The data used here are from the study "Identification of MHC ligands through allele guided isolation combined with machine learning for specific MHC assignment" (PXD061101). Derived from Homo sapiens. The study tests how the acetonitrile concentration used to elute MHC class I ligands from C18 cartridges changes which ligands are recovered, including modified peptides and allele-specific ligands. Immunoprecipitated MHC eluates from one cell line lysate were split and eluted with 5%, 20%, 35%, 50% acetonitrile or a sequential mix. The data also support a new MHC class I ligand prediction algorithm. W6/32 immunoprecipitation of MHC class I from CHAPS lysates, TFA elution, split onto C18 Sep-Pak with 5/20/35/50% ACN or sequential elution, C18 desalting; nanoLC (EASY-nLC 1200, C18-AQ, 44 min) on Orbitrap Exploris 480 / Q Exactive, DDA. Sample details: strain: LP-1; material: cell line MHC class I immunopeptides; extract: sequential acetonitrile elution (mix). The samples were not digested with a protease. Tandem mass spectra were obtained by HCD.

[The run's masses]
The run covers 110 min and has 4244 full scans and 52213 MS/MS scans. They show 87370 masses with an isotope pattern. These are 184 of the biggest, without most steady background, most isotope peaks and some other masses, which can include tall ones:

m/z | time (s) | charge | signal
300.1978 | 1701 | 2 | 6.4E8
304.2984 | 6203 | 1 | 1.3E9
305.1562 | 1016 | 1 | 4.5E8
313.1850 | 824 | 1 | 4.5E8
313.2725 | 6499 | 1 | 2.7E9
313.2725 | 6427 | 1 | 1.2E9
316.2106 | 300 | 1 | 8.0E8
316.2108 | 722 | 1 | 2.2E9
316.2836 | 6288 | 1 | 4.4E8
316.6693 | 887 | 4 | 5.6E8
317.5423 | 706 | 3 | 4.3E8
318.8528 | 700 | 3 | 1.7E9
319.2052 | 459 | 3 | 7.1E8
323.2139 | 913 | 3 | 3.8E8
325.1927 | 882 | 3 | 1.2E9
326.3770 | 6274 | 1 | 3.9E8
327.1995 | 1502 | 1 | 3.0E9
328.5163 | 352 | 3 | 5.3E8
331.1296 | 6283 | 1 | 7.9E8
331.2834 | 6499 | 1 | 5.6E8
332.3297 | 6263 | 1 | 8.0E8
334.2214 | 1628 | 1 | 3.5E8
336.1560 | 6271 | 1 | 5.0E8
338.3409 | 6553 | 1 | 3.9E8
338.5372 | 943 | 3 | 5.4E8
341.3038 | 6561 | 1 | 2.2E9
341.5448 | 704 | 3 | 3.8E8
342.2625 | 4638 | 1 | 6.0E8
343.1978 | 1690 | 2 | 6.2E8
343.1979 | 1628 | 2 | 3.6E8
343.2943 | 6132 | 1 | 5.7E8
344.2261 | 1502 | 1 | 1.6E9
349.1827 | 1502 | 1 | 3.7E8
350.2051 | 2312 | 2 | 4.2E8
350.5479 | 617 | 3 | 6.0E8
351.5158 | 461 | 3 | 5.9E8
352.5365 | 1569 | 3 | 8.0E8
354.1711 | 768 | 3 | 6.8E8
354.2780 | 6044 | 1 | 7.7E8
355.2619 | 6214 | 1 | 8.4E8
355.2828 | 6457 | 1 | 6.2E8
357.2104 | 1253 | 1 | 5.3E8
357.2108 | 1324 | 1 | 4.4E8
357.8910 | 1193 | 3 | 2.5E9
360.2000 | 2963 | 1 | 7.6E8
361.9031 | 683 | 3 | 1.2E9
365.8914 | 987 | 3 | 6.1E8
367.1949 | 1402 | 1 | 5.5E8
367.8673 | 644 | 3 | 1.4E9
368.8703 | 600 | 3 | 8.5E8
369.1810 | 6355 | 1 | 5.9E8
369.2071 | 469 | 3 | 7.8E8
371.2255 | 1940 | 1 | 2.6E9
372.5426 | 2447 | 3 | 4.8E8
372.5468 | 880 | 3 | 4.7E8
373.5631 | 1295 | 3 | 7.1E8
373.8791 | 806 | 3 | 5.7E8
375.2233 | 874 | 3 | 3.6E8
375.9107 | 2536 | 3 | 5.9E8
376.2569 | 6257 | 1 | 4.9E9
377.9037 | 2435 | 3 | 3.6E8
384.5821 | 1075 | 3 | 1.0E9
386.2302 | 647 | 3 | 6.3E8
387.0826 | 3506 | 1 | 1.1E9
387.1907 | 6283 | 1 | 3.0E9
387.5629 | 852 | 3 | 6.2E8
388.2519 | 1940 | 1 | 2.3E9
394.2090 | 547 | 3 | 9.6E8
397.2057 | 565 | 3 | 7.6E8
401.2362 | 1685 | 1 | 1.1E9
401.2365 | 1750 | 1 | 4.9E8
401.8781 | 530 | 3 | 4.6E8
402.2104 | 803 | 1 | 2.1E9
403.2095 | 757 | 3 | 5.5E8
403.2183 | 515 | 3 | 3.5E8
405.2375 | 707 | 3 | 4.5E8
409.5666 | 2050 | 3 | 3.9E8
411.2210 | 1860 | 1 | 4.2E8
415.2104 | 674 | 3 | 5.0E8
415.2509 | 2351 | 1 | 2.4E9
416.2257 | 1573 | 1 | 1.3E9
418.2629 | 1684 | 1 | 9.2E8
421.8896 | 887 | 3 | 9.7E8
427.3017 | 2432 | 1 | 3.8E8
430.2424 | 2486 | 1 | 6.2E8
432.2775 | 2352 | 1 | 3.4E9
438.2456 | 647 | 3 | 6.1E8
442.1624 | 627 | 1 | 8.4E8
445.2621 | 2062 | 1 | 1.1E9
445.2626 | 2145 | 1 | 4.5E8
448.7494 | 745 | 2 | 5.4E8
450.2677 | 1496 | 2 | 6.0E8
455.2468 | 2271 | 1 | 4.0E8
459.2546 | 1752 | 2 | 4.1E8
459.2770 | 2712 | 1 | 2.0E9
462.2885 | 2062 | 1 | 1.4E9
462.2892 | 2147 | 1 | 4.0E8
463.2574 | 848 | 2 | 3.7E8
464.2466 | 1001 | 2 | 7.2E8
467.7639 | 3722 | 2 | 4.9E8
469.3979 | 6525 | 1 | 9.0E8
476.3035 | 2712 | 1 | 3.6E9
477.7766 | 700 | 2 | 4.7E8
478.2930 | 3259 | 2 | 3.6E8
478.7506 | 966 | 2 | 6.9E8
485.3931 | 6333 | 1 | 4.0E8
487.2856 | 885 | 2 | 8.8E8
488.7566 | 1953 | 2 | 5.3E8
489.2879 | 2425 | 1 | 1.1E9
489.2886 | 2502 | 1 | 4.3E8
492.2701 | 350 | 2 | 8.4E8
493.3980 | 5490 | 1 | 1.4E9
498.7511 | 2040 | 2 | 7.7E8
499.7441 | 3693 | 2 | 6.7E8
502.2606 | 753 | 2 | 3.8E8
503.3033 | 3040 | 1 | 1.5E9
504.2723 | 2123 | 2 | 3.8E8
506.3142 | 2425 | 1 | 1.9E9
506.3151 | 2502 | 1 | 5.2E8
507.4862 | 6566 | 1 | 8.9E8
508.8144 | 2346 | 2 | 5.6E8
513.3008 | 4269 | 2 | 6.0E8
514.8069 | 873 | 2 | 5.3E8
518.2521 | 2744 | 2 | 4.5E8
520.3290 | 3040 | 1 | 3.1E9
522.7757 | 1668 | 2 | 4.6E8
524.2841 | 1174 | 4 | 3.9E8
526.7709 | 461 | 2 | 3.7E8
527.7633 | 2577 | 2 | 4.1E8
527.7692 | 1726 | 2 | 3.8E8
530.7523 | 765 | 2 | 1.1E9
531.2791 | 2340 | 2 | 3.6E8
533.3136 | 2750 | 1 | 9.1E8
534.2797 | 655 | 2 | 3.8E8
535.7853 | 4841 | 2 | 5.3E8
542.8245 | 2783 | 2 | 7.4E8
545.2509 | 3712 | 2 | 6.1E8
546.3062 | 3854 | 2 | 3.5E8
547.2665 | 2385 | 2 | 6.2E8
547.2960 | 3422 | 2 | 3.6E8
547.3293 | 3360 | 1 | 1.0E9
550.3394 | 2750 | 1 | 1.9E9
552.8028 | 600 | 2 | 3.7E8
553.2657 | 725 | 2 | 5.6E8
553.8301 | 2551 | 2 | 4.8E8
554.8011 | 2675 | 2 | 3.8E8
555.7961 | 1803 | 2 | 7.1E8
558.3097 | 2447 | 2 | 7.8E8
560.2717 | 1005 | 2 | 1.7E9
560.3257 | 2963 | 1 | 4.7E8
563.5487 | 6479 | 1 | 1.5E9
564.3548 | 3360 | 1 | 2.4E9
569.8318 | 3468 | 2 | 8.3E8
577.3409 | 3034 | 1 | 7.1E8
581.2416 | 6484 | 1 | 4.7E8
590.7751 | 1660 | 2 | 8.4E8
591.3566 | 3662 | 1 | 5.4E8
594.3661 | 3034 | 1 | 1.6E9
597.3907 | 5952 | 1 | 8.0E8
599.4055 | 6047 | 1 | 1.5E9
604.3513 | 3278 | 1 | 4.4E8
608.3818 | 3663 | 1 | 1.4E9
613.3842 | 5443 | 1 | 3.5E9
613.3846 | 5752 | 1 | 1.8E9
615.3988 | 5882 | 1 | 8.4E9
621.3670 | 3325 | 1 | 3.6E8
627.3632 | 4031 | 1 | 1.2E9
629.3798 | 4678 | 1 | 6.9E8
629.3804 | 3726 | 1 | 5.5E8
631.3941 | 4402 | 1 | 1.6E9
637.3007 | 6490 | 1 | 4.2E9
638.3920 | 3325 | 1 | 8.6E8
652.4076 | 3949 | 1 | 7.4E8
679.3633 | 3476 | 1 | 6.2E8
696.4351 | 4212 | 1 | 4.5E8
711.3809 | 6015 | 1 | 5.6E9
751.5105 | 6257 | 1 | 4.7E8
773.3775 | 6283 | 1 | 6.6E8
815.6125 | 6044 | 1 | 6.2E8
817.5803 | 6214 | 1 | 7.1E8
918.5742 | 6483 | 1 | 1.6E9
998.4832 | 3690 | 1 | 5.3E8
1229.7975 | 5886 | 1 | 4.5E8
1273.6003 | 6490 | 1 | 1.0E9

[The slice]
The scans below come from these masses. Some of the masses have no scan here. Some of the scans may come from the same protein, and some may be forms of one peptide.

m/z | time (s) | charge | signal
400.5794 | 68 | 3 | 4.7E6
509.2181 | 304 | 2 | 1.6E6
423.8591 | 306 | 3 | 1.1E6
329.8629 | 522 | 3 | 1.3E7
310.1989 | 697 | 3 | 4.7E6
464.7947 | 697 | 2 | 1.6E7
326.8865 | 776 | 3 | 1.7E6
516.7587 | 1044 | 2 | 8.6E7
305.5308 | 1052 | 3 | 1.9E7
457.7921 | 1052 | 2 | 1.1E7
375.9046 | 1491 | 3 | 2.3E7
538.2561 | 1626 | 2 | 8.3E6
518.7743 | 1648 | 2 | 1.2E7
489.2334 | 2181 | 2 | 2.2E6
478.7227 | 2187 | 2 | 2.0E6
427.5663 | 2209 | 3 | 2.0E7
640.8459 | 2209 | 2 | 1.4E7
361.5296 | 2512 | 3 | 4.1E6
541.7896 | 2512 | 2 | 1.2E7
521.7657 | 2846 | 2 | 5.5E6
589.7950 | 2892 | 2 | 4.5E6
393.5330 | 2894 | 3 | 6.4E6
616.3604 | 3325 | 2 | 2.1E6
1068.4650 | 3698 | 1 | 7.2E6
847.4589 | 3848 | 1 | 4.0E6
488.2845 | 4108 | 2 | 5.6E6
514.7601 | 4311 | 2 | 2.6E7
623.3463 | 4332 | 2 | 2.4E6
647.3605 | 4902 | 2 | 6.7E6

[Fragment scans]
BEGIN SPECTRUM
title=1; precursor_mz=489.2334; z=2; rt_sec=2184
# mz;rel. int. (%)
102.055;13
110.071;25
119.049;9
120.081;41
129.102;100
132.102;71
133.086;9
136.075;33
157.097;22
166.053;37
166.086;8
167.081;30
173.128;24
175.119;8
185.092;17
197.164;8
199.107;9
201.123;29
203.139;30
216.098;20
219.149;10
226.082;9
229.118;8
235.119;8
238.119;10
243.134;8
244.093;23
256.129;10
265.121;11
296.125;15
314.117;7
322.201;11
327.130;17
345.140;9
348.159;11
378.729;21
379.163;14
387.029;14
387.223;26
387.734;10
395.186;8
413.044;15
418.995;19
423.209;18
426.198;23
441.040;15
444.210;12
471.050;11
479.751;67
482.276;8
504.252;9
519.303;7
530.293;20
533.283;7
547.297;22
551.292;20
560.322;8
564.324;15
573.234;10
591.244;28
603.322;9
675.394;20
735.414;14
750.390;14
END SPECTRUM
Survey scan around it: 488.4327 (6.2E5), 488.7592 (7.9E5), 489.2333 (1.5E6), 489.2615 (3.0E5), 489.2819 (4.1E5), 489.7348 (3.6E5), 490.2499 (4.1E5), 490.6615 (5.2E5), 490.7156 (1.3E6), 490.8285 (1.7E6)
Identified fragments:
mz,ion
132.102,y1
203.139,y2
387.223,y4
244.093,b2
345.140,b3
444.210,b4
591.244,b5
226.082,b2-H2O
327.130,b3-H2O
426.198,b4-H2O
573.234,b5-H2O
216.098,a2
238.119,internal-PSA-H2O
256.129,internal-PSA
348.159,internal-TVM(ox)
102.055,E immonium
Sequences that fit: {"NETVM(ox)PSAL": "near certain"}

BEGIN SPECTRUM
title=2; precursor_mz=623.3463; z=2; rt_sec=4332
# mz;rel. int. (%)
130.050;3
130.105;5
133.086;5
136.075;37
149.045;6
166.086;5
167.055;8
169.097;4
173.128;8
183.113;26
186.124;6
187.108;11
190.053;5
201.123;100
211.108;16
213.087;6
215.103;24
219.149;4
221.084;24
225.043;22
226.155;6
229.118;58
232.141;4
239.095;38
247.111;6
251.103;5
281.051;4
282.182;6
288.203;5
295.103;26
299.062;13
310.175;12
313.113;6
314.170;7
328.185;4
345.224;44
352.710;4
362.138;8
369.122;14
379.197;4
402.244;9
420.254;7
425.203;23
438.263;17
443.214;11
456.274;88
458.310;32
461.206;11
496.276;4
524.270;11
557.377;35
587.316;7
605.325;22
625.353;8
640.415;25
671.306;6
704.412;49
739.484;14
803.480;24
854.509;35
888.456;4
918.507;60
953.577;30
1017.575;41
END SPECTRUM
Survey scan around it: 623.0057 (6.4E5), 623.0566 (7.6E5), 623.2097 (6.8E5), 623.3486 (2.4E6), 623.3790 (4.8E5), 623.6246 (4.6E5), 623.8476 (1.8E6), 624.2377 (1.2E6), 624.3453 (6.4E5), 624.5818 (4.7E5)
Identified fragments:
mz,ion
288.203,y2
345.224,y3
458.310,y4
557.377,y5
704.412,y6
352.710,y6 2+
803.480,y7
402.244,y7 2+
918.507,y8
1017.575,y9
229.118,b2
328.185,b3
443.214,b4
640.415,y6-CH4SO
739.484,y7-CH4SO
854.509,y8-CH4SO
953.577,y9-CH4SO
211.108,b2-H2O
310.175,b3-H2O
425.203,b4-H2O
524.270,b5-H2O
671.306,b6-H2O
201.123,a2
187.108,internal-VD-CO
215.103,internal-VD
247.111,internal-VM(ox)
314.170,internal-VVD
362.138,internal-DVM(ox)
461.206,internal-VDVM(ox)
Sequences that fit: {"EVVDVM(ox)VIGRL": "near certain"}

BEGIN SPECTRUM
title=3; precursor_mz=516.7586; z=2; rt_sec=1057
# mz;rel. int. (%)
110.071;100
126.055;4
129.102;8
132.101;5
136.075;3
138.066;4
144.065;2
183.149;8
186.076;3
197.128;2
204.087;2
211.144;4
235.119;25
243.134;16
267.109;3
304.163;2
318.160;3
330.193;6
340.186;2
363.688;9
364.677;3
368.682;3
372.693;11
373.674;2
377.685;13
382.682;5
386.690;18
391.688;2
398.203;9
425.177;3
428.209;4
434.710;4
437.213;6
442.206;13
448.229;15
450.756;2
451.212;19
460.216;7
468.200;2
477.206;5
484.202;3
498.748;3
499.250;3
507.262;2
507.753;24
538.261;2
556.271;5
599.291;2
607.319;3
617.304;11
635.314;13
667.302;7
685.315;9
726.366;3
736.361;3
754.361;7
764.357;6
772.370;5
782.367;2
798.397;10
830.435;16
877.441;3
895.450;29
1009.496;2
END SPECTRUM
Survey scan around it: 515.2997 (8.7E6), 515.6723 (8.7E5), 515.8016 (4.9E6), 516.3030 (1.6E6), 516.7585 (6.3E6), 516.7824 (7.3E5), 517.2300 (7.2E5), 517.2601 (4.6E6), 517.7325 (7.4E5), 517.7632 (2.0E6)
Identified fragments:
mz,ion
132.101,y1
398.203,y3
499.250,y4
556.271,y5
685.315,y6
798.397,y7
895.450,y8
448.229,y8 2+
235.119,b2
635.314,b6
318.160,b6 2+
772.370,b7
386.690,b7 2+
451.212,b8 2+
243.134,y2-H2O
538.261,y5-H2O
667.302,y6-H2O
877.441,y8-H2O
330.193,b3-H2O
617.304,b6-H2O
754.361,b7-H2O
377.685,b7-H2O 2+
442.206,b8-H2O 2+
607.319,a6
507.753,parent-H2O 2+
183.149,internal-PL-CO
211.144,internal-PL
267.109,internal-HE
340.186,internal-PLE
425.177,internal-EGTH
110.071,H immonium
Sequences that fit: {"HPLEGTHEL": "near certain"}

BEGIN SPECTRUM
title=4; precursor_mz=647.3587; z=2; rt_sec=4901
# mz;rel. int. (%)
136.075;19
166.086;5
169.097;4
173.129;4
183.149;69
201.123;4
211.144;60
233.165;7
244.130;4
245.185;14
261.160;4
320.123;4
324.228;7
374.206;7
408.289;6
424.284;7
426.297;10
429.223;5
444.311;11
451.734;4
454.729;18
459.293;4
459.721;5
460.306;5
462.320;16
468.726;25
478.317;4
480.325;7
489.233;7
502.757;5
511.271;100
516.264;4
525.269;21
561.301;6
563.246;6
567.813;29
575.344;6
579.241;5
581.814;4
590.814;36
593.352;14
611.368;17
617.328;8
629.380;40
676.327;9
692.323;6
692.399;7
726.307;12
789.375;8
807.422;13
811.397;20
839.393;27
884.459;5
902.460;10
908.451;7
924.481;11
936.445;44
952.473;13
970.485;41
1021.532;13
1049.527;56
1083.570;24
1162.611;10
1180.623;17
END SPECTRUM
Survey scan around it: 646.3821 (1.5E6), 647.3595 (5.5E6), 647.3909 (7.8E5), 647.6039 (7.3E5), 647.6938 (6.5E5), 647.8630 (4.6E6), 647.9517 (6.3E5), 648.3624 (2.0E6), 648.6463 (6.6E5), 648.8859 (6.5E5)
Identified fragments:
mz,ion
245.185,y2
692.399,y6
807.422,y7
970.485,y8
1083.570,y9
1180.623,y10
590.814,y10 2+
211.144,b2
324.228,b3
902.460,b8
451.734,b8 2+
1049.527,b9
525.269,b9 2+
1162.611,b10
581.814,b10 2+
952.473,y8-H2O
516.264,b9-H2O 2+
183.149,a2
1021.532,a9
233.165,internal-FI-CO
244.130,internal-DK
261.160,internal-FI
320.123,internal-GDF
374.206,internal-PLY
489.233,internal-PLYD
617.328,internal-PLYDK
136.075,Y immonium
Sequences that fit: {"IPLYDKGDFIL": "near certain"}

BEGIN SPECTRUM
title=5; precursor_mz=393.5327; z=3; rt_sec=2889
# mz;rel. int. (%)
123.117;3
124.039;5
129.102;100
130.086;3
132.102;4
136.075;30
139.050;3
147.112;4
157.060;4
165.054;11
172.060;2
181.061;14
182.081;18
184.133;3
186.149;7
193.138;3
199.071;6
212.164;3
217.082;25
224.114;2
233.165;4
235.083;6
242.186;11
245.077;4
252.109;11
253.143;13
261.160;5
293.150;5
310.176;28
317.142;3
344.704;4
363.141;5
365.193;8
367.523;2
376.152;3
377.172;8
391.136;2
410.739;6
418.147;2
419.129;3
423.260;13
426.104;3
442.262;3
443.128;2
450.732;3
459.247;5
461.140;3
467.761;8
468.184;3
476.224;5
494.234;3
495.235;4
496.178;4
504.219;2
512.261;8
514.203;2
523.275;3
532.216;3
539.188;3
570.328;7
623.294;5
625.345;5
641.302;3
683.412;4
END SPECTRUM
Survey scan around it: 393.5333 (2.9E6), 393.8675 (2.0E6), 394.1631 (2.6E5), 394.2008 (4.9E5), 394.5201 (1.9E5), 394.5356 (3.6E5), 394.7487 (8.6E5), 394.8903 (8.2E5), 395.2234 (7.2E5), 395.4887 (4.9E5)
Identified fragments:
mz,ion
182.081,y1
310.176,y2
423.260,y3
570.328,y4
683.412,y5
410.739,y6 2+
467.761,y7 2+
245.077,b2
496.178,b4
293.150,y2-NH3
459.247,y7-NH3 2+
523.275,y8-H2O 2+
217.082,a2
468.184,a4
365.193,internal-NHL
494.234,internal-ENHL
512.261,internal-NHLF
136.075,Y immonium
Sequences that fit: {"DENHLFIKY": "near certain"}

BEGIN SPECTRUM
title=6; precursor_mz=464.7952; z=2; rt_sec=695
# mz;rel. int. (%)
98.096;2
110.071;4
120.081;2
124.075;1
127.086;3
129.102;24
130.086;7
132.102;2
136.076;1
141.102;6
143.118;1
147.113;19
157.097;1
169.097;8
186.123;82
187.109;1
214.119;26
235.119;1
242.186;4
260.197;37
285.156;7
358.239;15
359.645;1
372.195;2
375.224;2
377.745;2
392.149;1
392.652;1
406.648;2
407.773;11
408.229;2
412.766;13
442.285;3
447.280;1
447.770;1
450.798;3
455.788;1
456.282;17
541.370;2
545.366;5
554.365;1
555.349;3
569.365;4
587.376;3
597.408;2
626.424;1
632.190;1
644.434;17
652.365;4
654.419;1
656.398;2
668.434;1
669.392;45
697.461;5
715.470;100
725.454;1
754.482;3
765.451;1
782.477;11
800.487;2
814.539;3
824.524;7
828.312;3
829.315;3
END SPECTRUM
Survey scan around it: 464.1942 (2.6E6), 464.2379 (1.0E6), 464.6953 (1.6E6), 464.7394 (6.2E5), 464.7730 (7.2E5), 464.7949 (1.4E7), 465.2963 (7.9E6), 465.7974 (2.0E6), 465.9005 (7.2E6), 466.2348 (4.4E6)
Identified fragments:
mz,ion
147.113,y1
260.197,y2
375.224,y3
715.470,y6
358.239,y6 2+
814.539,y7
407.773,y7 2+
214.119,b2
554.365,b5
669.392,b6
782.477,b7
129.102,y1-H2O
130.086,y1-NH3
242.186,y2-H2O
697.461,y6-H2O
652.365,b6-NH3
765.451,b7-NH3
186.123,a2
754.482,a7
455.788,parent-H2O 2+
456.282,parent-NH3 2+
Sequences that fit: {"NVLVKDLK": "very likely"}

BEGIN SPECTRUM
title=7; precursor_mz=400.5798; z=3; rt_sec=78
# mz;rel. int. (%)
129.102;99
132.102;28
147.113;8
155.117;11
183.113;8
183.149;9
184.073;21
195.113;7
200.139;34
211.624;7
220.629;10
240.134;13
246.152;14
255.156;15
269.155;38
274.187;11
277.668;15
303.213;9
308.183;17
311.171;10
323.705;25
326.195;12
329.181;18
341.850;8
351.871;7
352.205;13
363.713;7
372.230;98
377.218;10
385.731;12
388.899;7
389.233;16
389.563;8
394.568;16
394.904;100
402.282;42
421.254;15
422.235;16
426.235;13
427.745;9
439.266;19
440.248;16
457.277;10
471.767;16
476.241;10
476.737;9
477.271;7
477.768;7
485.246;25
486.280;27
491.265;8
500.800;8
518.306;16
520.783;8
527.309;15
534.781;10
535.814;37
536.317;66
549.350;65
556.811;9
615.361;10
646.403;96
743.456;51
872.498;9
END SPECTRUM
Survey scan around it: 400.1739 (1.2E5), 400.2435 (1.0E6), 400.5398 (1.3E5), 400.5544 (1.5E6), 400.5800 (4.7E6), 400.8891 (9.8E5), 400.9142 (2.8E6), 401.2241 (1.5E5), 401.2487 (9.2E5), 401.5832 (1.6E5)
Identified fragments:
mz,ion
147.113,y1
303.213,y2
402.282,y3
549.350,y4
646.403,y5
323.705,y5 2+
743.456,y6
372.230,y6 2+
872.498,y7
500.800,y8 2+
536.317,y9 2+
200.139,b2
457.277,b4
277.668,b5 2+
326.195,b6 2+
527.309,b9 2+
129.102,y1-H2O
427.745,y7-H2O 2+
183.113,b2-NH3
439.266,b4-H2O
440.248,b4-NH3
220.629,b4-NH3 2+
269.155,b5-NH3 2+
518.306,b9-H2O 2+
394.904,parent-NH3 3+
195.113,internal-PP
311.171,internal-AKE-H2O
329.181,internal-AKE
426.235,internal-AKEP
Sequences that fit: {"KAKEPPFVRK": "near certain"}

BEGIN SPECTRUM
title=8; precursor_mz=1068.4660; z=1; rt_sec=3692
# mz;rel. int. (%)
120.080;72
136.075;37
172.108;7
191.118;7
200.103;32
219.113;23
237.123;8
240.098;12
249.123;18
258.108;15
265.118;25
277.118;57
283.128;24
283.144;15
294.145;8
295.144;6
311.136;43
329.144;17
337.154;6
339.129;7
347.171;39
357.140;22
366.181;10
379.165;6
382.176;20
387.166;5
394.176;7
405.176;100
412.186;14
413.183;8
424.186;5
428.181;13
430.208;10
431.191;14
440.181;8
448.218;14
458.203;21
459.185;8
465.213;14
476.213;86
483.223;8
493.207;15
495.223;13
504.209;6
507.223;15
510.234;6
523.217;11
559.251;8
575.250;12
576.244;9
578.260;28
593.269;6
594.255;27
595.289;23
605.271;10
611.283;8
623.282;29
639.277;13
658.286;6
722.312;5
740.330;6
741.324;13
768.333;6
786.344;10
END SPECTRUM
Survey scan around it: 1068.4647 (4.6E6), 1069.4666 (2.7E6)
Identified fragments:
mz,ion
283.128,y2
277.118,b2
405.176,b3
476.213,b4
623.282,b5
786.344,b6
265.118,y2-H2O
428.181,y3-H2O
575.250,y4-H2O
458.203,b4-H2O
459.185,b4-NH3
605.271,b5-H2O
768.333,b6-H2O
249.123,a2
448.218,a4
595.289,a5
172.108,internal-QA-CO
191.118,internal-AF-CO
200.103,internal-QA
219.113,internal-AF
240.098,internal-EQ-H2O
258.108,internal-EQ
283.144,internal-FY-CO
311.136,internal-FY
329.144,internal-EQA
347.171,internal-QAF
382.176,internal-AFY
394.176,internal-FYT-H2O
412.186,internal-FYT
483.223,internal-AFYT
510.234,internal-QAFY
120.080,F immonium
136.075,Y immonium
Sequences that fit: {"FEQAFYTY": "near certain"}

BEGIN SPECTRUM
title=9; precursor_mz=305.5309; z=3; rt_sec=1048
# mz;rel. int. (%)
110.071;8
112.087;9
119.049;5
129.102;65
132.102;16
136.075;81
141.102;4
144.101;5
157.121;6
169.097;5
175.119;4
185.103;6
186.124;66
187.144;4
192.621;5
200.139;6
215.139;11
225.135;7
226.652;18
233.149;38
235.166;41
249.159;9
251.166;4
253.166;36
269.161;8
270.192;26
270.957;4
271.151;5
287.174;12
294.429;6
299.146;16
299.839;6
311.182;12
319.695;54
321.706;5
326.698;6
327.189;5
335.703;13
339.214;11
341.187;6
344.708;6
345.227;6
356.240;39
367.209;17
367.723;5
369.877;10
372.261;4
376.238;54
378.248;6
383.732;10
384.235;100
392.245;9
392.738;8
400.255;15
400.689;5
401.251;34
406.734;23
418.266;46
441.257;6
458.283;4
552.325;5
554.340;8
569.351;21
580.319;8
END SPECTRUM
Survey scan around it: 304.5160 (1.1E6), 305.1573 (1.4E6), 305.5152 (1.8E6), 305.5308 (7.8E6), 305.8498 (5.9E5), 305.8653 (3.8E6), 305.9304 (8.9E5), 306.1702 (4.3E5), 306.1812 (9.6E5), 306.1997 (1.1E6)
Identified fragments:
mz,ion
132.102,y1
233.149,y2
418.266,y4
401.251,y7 2+
270.192,b2
384.235,b3
192.621,b3 2+
554.340,b5
392.245,b7 2+
215.139,y2-H2O
400.255,y4-H2O
392.738,y7-NH3 2+
253.166,b2-NH3
367.209,b3-NH3
269.161,b5-NH3 2+
383.732,b7-NH3 2+
356.240,a3
287.174,internal-GKT
441.257,internal-RNIG
112.087,R-NH3 immonium
Sequences that fit: {"IRNIGKTL": "near certain"}

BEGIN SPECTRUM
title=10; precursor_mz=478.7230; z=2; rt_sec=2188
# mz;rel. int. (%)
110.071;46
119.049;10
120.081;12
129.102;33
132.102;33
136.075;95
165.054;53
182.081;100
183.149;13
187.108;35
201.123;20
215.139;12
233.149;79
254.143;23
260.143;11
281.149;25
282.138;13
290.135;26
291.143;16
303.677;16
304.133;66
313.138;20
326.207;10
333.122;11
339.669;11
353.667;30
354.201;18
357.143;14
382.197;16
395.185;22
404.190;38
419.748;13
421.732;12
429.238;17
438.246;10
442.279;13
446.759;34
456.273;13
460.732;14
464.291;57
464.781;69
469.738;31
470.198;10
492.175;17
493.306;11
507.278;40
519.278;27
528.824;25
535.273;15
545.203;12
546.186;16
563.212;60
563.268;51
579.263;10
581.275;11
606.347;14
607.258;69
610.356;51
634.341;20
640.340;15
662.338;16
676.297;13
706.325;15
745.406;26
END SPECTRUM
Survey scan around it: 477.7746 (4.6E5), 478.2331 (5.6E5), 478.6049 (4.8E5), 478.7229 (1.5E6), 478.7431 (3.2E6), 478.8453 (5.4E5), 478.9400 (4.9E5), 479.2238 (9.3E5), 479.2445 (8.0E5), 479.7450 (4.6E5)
Identified fragments:
mz,ion
182.081,y1
281.149,y2
492.175,b4
563.212,b5
676.297,b6
545.203,b5-H2O
546.186,b5-NH3
136.075,Y immonium
Sequences that fit: {"TEM(ox)NAIVY": "very likely"}

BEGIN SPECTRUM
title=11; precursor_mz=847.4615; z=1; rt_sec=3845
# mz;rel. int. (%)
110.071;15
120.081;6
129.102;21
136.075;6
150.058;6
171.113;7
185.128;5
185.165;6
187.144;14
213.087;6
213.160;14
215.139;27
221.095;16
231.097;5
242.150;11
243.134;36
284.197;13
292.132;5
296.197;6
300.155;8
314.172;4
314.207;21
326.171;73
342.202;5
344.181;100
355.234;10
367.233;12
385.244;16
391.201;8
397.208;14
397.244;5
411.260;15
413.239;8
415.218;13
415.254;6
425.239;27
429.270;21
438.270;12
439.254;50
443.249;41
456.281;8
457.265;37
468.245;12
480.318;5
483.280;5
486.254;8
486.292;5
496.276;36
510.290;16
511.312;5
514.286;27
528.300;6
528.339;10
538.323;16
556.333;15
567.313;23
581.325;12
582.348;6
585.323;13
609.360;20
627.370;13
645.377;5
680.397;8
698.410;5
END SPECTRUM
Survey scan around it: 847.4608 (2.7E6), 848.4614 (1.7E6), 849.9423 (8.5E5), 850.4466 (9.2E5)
Identified fragments:
mz,ion
150.058,y1
221.095,y2
292.132,y3
391.201,y4
243.134,b2
344.181,b3
457.265,b4
556.333,b5
627.370,b6
698.410,b7
439.254,b4-H2O
538.323,b5-H2O
609.360,b6-H2O
680.397,b7-H2O
215.139,a2
429.270,a4
528.339,a5
242.150,internal-VAA
284.197,internal-IVA
296.197,internal-TIV-H2O
314.207,internal-TIV
355.234,internal-IVAA
385.244,internal-TIVA
443.249,internal-ETIV
Sequences that fit: {"IETIVAAM": "near certain"}

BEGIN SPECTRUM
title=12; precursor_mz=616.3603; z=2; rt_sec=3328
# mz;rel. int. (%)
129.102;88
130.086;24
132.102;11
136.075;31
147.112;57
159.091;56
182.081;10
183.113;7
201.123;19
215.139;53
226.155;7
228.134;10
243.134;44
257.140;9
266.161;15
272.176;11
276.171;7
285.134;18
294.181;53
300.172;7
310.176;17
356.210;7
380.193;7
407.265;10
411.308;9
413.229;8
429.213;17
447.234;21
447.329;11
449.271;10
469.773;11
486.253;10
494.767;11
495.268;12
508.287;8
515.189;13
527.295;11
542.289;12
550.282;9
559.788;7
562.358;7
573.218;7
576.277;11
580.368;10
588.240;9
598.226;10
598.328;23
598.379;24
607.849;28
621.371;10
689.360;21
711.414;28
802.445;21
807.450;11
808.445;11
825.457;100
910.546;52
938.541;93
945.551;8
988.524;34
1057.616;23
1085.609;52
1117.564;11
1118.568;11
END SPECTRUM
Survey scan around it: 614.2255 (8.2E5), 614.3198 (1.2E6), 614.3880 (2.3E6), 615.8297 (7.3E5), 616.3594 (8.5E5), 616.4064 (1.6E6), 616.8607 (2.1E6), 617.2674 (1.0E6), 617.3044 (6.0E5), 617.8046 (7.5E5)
Identified fragments:
mz,ion
147.112,y1
294.181,y2
407.265,y3
527.295,b4
598.328,b5
711.414,b6
356.210,b6 2+
825.457,b7
413.229,b7 2+
938.541,b8
469.773,b8 2+
1085.609,b9
129.102,y1-H2O
130.086,y1-NH3
276.171,y2-H2O
807.450,b7-H2O
910.546,a8
1057.616,a9
607.849,parent-NH3 2+
228.134,internal-LN
Sequences that fit: {"RLQEALNLFK": "near certain"}

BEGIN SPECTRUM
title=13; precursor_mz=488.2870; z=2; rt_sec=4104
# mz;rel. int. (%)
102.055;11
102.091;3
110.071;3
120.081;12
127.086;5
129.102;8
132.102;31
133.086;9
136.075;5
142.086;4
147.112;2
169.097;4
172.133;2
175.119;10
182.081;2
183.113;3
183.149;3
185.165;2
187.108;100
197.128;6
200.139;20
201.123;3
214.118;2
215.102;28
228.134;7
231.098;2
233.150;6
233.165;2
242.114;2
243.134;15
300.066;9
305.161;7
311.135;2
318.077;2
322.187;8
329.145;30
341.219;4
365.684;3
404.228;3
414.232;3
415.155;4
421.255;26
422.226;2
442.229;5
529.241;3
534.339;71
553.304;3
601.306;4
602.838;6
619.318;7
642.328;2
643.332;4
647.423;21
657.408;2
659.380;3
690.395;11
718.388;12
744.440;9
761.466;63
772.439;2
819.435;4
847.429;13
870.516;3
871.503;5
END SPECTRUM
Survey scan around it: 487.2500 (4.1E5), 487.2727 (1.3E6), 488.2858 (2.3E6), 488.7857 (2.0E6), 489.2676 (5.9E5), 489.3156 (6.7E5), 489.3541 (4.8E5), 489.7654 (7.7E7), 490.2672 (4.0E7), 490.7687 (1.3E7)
Identified fragments:
mz,ion
175.119,y1
322.187,y2
421.255,y3
534.339,y4
647.423,y5
761.466,y6
215.102,b2
329.145,b3
442.229,b4
305.161,y2-NH3
404.228,y3-NH3
744.440,y6-NH3
311.135,b3-H2O
187.108,a2
414.232,a4
200.139,internal-NI-CO
214.118,internal-VN
228.134,internal-NI
341.219,internal-NII
120.081,F immonium
Sequences that fit: {"DVNIIVFR": "very likely"}

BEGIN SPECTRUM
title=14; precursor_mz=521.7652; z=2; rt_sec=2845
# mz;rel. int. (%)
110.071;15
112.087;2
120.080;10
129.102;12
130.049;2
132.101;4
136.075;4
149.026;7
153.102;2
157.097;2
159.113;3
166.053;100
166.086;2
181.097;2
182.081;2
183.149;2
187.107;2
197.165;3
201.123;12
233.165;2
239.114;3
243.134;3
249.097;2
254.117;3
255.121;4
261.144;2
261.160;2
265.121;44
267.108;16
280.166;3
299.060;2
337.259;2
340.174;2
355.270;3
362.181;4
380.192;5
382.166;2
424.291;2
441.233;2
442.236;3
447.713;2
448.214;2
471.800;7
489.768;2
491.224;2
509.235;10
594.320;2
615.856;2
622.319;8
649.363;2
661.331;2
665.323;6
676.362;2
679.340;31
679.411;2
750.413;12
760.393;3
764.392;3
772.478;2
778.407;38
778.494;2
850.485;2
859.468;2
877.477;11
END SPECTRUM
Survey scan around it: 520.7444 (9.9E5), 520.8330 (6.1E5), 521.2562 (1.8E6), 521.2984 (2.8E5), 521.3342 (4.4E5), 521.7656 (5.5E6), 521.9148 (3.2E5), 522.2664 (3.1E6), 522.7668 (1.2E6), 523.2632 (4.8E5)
Identified fragments:
mz,ion
166.053,y1
265.121,y2
267.108,b2
380.192,b3
509.235,b4
255.121,b4 2+
622.319,b5
679.340,b6
340.174,b6 2+
778.407,b7
877.477,b8
201.123,y2-CH4SO
249.097,b2-H2O
362.181,b3-H2O
491.224,b4-H2O
661.331,b6-H2O
760.393,b7-H2O
859.468,b8-H2O
239.114,a2
594.320,a5
750.413,a7
489.768,parent-CH4SO 2+
129.102,internal-GV-CO
157.097,internal-GV
243.134,internal-EL
110.071,H immonium
Sequences that fit: {"HELELGVVM(ox)": "near certain"}

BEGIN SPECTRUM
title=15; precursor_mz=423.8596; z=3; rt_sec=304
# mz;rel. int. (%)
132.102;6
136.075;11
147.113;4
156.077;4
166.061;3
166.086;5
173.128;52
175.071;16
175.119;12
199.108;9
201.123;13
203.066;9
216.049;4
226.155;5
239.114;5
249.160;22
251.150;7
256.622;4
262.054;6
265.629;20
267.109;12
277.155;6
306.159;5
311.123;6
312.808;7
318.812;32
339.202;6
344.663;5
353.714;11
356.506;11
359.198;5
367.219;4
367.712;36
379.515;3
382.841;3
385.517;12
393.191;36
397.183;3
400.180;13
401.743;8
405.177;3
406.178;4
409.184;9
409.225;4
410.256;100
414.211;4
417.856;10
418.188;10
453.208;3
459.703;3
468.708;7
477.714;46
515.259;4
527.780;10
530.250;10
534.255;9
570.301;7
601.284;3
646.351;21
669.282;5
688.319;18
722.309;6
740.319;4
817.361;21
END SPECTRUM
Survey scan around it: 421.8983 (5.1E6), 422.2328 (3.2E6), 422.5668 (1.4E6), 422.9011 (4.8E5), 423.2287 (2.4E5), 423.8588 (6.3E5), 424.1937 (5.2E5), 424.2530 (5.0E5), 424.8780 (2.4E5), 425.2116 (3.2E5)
Identified fragments:
mz,ion
175.119,y1
306.159,y2
393.191,y3
530.250,y4
265.629,y4 2+
601.284,y5
688.319,y6
344.663,y6 2+
817.361,y7
409.184,y7 2+
477.714,y8 2+
318.812,y8 3+
534.255,y9 2+
356.506,y9 3+
385.517,y10 3+
203.066,b2
453.208,b4
669.282,b6
740.319,b7
256.622,y4-H2O 2+
400.180,y7-H2O 2+
468.708,y8-H2O 2+
722.309,b7-H2O
175.071,a2
417.856,parent-H2O 3+
418.188,parent-NH3 3+
Sequences that fit: {"DSLHESAHSMR": "near certain"}

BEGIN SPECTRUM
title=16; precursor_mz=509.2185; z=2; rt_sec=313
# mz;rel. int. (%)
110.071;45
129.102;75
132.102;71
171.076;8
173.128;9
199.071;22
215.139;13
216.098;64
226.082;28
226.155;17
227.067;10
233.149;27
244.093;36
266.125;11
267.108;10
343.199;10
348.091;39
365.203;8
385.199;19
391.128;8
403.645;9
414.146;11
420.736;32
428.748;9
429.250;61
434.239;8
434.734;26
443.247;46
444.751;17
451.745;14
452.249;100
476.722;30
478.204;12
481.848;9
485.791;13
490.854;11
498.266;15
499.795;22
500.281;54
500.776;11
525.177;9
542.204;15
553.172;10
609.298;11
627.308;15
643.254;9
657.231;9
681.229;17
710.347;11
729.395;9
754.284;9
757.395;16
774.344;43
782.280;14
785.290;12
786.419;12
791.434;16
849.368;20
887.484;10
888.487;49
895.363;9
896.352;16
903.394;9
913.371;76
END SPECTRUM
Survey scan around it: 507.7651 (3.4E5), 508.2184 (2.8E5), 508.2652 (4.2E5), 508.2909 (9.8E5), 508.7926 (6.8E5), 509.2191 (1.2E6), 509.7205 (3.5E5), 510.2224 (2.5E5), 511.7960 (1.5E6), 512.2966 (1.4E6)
Identified fragments:
mz,ion
132.102,y1
233.149,y2
498.266,y4
627.308,y5
774.344,y6
903.394,y7
244.093,b2
391.128,b3
657.231,b5
785.290,b6
215.139,y2-H2O
343.199,y3-H2O
609.298,y5-H2O
710.347,y6-CH4SO
226.082,b2-H2O
227.067,b2-NH3
216.098,a2
414.146,internal-M(ox)EH
542.204,internal-M(ox)EHQ
110.071,H immonium
Sequences that fit: {"NEM(ox)EHQTL": "near certain"}

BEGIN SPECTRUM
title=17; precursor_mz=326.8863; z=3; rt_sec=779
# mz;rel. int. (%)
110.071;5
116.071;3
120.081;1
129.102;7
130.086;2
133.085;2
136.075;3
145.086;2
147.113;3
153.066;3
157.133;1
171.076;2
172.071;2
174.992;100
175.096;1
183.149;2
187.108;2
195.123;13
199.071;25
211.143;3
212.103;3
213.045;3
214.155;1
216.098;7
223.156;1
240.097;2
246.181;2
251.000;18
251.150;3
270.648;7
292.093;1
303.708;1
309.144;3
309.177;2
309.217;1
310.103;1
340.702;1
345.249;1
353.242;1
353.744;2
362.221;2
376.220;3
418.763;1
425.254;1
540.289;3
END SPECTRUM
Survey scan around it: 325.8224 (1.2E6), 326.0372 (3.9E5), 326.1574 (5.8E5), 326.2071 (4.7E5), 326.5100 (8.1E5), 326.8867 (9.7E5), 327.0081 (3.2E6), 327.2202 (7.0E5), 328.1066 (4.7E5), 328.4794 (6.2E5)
Identified fragments:
mz,ion
147.113,y1
246.181,y2
345.249,y3
251.150,b2
129.102,y1-H2O
130.086,y1-NH3
223.156,a2
110.071,H immonium
Sequences that fit: {"HLAKALVVK": "very likely"}

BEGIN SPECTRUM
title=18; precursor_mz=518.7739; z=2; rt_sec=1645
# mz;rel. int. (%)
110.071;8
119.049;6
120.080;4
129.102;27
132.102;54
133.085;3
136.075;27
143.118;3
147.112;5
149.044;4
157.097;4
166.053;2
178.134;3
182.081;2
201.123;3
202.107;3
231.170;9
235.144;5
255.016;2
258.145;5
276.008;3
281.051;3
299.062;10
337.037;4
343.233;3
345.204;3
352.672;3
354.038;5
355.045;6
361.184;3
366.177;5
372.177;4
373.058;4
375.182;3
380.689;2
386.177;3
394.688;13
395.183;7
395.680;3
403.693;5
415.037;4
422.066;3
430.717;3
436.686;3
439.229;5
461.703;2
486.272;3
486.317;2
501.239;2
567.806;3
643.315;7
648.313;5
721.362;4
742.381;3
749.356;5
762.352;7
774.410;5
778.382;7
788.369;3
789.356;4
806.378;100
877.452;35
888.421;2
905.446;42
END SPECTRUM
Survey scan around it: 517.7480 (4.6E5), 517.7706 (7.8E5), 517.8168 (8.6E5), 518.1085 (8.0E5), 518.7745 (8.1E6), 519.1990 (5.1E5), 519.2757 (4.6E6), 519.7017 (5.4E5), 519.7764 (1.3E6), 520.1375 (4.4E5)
Identified fragments:
mz,ion
132.102,y1
231.170,y2
774.410,y7
648.313,b5
749.356,b6
375.182,b6 2+
806.378,b7
403.693,b7 2+
905.446,b8
366.177,b6-H2O 2+
788.369,b7-H2O
789.356,b7-NH3
394.688,b7-H2O 2+
395.183,b7-NH3 2+
888.421,b8-NH3
235.144,a2
721.362,a6
778.382,a7
877.452,a8
129.102,internal-GV-CO
157.097,internal-GV
258.145,internal-TGV
386.177,internal-RDN
136.075,Y immonium
Sequences that fit: {"YVRDNTGVL": "near certain"}

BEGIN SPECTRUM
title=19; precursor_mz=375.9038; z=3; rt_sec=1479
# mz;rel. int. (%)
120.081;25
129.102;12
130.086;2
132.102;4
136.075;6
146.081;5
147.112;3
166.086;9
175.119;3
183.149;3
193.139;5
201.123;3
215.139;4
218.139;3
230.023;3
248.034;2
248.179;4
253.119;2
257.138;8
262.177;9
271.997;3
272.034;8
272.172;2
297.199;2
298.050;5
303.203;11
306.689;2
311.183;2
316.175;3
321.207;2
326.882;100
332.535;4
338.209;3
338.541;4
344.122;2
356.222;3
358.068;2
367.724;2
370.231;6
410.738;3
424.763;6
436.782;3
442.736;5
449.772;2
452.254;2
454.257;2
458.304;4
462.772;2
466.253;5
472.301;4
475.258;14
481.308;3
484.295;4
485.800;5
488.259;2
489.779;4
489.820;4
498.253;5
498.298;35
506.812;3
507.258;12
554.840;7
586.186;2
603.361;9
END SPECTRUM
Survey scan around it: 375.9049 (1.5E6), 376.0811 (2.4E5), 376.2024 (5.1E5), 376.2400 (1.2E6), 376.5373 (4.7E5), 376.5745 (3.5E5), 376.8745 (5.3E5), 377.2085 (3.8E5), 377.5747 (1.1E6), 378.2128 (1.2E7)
Identified fragments:
mz,ion
166.086,y1
603.361,y5
506.812,y8 2+
338.209,y8 3+
262.177,b4 2+
449.772,y7-NH3 2+
498.298,y8-NH3 2+
175.119,b3-H2O 2+
436.782,b7-NH3 2+
472.301,b8-NH3 2+
183.149,a2
370.231,parent-NH3 3+
120.081,F immonium
Sequences that fit: {"LPRRPLRAF": "likely"}

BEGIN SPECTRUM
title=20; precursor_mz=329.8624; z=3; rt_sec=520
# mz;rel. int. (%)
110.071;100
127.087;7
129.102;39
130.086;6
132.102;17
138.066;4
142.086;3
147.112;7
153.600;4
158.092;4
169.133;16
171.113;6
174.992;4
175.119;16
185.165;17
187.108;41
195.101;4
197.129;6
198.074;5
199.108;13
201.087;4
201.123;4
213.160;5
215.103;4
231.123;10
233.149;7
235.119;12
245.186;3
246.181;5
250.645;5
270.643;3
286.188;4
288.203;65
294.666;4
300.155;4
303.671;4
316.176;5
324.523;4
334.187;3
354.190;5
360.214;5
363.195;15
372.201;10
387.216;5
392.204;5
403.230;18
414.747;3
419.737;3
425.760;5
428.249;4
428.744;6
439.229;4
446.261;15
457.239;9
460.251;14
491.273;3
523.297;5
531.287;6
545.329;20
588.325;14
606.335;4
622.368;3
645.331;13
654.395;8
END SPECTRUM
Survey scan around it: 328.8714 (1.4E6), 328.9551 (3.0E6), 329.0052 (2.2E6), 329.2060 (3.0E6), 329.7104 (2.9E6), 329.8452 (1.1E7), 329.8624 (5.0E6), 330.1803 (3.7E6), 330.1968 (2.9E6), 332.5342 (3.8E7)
Identified fragments:
mz,ion
132.102,y1
245.186,y2
654.395,y6
425.760,y8 2+
235.119,b2
334.187,b3
606.335,b6
303.671,b6 2+
372.201,b7 2+
428.744,b8 2+
316.176,b3-H2O
588.325,b6-H2O
294.666,b6-H2O 2+
363.195,b7-H2O 2+
419.737,b8-H2O 2+
110.071,H immonium
Sequences that fit: {"HPVSGKHIL": "near certain"}
Probable co-eluting peptide: DVKNAGDLR (3+), giving y1 175.119, b2 215.103, y2 288.203, y3 403.230, b4 457.239, y4 460.251, y5 531.287, y6 645.331

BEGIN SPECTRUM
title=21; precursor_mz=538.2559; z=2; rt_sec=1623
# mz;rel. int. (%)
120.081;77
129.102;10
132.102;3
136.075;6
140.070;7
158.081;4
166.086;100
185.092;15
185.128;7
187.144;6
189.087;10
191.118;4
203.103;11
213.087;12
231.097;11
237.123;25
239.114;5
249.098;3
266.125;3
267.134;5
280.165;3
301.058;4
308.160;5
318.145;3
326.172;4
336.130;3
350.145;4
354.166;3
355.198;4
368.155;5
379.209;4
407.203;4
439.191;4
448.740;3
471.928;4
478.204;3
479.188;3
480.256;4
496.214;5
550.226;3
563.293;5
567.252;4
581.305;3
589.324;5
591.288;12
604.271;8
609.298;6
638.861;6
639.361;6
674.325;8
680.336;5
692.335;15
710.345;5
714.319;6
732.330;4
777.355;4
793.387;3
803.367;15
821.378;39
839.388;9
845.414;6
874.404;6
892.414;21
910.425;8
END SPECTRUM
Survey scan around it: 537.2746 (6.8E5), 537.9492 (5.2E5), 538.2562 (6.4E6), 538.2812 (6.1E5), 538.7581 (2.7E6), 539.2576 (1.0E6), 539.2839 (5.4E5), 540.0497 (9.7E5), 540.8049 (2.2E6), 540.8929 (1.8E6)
Identified fragments:
mz,ion
166.086,y1
237.123,y2
604.271,y5
732.330,y6
845.414,y7
231.097,b2
609.298,b5
710.345,b6
839.388,b7
910.425,b8
714.319,y6-H2O
213.087,b2-H2O
326.172,b3-H2O
591.288,b5-H2O
692.335,b6-H2O
821.378,b7-H2O
892.414,b8-H2O
203.103,a2
581.305,a5
239.114,internal-HT
266.125,internal-QH
350.145,internal-HTE-H2O
368.155,internal-HTE
379.209,internal-IQH
439.191,internal-HTEA
480.256,internal-TIQH
496.214,internal-QHTE
120.081,F immonium
Sequences that fit: {"ETIQHTEAF": "near certain"}

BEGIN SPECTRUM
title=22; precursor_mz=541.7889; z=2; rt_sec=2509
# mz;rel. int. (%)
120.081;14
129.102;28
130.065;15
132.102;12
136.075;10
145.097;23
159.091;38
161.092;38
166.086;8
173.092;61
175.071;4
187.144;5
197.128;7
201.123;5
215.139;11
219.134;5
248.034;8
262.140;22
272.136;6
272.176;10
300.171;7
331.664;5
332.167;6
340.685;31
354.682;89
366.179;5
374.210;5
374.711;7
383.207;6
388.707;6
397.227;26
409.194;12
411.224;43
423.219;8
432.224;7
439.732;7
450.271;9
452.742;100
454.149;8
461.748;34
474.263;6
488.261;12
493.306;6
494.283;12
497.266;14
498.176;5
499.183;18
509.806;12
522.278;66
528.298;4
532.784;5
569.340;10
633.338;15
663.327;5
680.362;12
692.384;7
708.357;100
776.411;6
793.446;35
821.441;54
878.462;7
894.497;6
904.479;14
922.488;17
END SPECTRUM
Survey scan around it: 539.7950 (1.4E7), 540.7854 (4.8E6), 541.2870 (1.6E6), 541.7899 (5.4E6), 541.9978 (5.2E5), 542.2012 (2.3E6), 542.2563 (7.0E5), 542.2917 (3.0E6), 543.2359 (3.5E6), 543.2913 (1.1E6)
Identified fragments:
mz,ion
161.092,y2
262.140,y3
272.136,b2
409.194,b3
522.278,b4
708.357,b5
354.682,b5 2+
821.441,b6
411.224,b6 2+
922.488,b7
461.748,b7 2+
497.266,b8 2+
904.479,b7-H2O
452.742,b7-H2O 2+
488.261,b8-H2O 2+
494.283,a4
680.362,a5
793.446,a6
894.497,a7
532.784,parent-H2O 2+
145.097,internal-TA-CO
173.092,internal-TA
187.144,internal-IT-CO
197.128,internal-IT-H2O
215.139,internal-IT
272.176,internal-IW-CO
300.171,internal-IW
159.091,W immonium
Sequences that fit: {"DRHIWITAA": "near certain"}

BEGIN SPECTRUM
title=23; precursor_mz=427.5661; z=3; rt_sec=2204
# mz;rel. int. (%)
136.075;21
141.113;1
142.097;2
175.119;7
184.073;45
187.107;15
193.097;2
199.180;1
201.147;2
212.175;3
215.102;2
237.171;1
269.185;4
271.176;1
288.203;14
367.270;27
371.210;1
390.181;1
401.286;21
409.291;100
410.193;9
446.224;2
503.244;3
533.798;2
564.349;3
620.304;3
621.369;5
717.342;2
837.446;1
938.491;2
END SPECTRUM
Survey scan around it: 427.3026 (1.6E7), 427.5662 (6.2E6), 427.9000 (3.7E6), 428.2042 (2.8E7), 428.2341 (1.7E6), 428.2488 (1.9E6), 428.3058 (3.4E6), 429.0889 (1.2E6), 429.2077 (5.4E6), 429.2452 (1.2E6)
Identified fragments:
mz,ion
175.119,y1
288.203,y2
401.286,y3
201.147,y3 2+
564.349,y4
621.369,y5
837.446,y7
938.491,y8
533.798,y9 2+
215.102,b2
717.342,b7
271.176,y2-NH3
187.107,a2
446.224,internal-KTTD
136.075,Y immonium
Sequences that fit: {"DVKTTDGYLLR": "near certain"}

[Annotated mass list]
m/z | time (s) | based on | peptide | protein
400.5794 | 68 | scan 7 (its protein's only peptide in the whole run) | KAKEPPFVRK | ZC3H4 (rests on one peptide)
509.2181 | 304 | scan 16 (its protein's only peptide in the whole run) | NEM(ox)EHQTL | METTL4 (rests on one peptide)
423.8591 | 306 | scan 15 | DSLHESAHSMR | COL6A2
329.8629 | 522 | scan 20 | HPVSGKHIL | NUDT9
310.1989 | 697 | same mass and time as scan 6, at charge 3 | NVLVKDLK | TRAFD1
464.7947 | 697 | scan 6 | NVLVKDLK | TRAFD1
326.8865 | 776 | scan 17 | HLAKALVVK | TOR2A
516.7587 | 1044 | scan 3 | HPLEGTHEL | ZC3H7A
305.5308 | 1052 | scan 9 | IRNIGKTL | RPS3A
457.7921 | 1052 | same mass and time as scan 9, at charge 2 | IRNIGKTL | RPS3A
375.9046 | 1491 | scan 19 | LPRRPLRAF (uncertain) | TRAFD1, if the peptide is right
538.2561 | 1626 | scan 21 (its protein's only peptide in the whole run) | ETIQHTEAF | CHML (rests on one peptide)
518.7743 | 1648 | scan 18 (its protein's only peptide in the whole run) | YVRDNTGVL | CTC1 (rests on one peptide)
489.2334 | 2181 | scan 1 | NETVM(ox)PSAL | ZC3H7A
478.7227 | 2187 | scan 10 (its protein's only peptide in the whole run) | TEM(ox)NAIVY | CHD6 (rests on one peptide)
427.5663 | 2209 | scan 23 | DVKTTDGYLLR | RPS3A
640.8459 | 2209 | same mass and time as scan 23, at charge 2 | DVKTTDGYLLR | RPS3A
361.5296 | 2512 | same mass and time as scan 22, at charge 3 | DRHIWITAA | PRPF6
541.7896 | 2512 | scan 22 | DRHIWITAA | PRPF6
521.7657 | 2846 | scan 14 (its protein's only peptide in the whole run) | HELELGVVM(ox) | FAHD1 (rests on one peptide)
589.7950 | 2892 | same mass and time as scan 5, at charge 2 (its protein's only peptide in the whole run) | DENHLFIKY | DET1 (rests on one peptide)
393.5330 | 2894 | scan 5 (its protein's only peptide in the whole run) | DENHLFIKY | DET1 (rests on one peptide)
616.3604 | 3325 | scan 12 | RLQEALNLFK | GNAS
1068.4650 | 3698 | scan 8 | FEQAFYTY | NOMO2 (or a close relative)
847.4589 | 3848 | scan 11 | IETIVAAM | GNAS
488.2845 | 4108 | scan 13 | DVNIIVFR | NOMO2 (or a close relative)
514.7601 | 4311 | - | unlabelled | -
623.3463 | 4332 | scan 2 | EVVDVM(ox)VIGRL | GPHN
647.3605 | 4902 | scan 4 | IPLYDKGDFIL | NOMO2 (or a close relative)

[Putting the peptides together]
- Scans 1 and 3: 2 peptides of Zinc finger CCCH domain-containing protein 7A (ZC3H7A, Q8IWR0). These scans cover residues 297-305 and 434-442 of its 971 residues.
- Scans 4, 8 and 13: 3 peptides of BOS complex subunit NOMO2 (NOMO2, Q5JPE7). These scans cover residues 80-90, 644-651 and 1045-1052 of its 1267 residues. Each could also come from a close relative.
- Scans 9 and 23: 2 peptides of Small ribosomal subunit protein eS1 (RPS3A, P61247). These scans cover residues 41-48 and 126-136 of its 264 residues.
- Scans 11 and 12: 2 peptides of Guanine nucleotide-binding protein G(s) subunit alpha isoforms short (GNAS, P63092). These scans cover residues 103-110 and 265-274 of its 394 residues.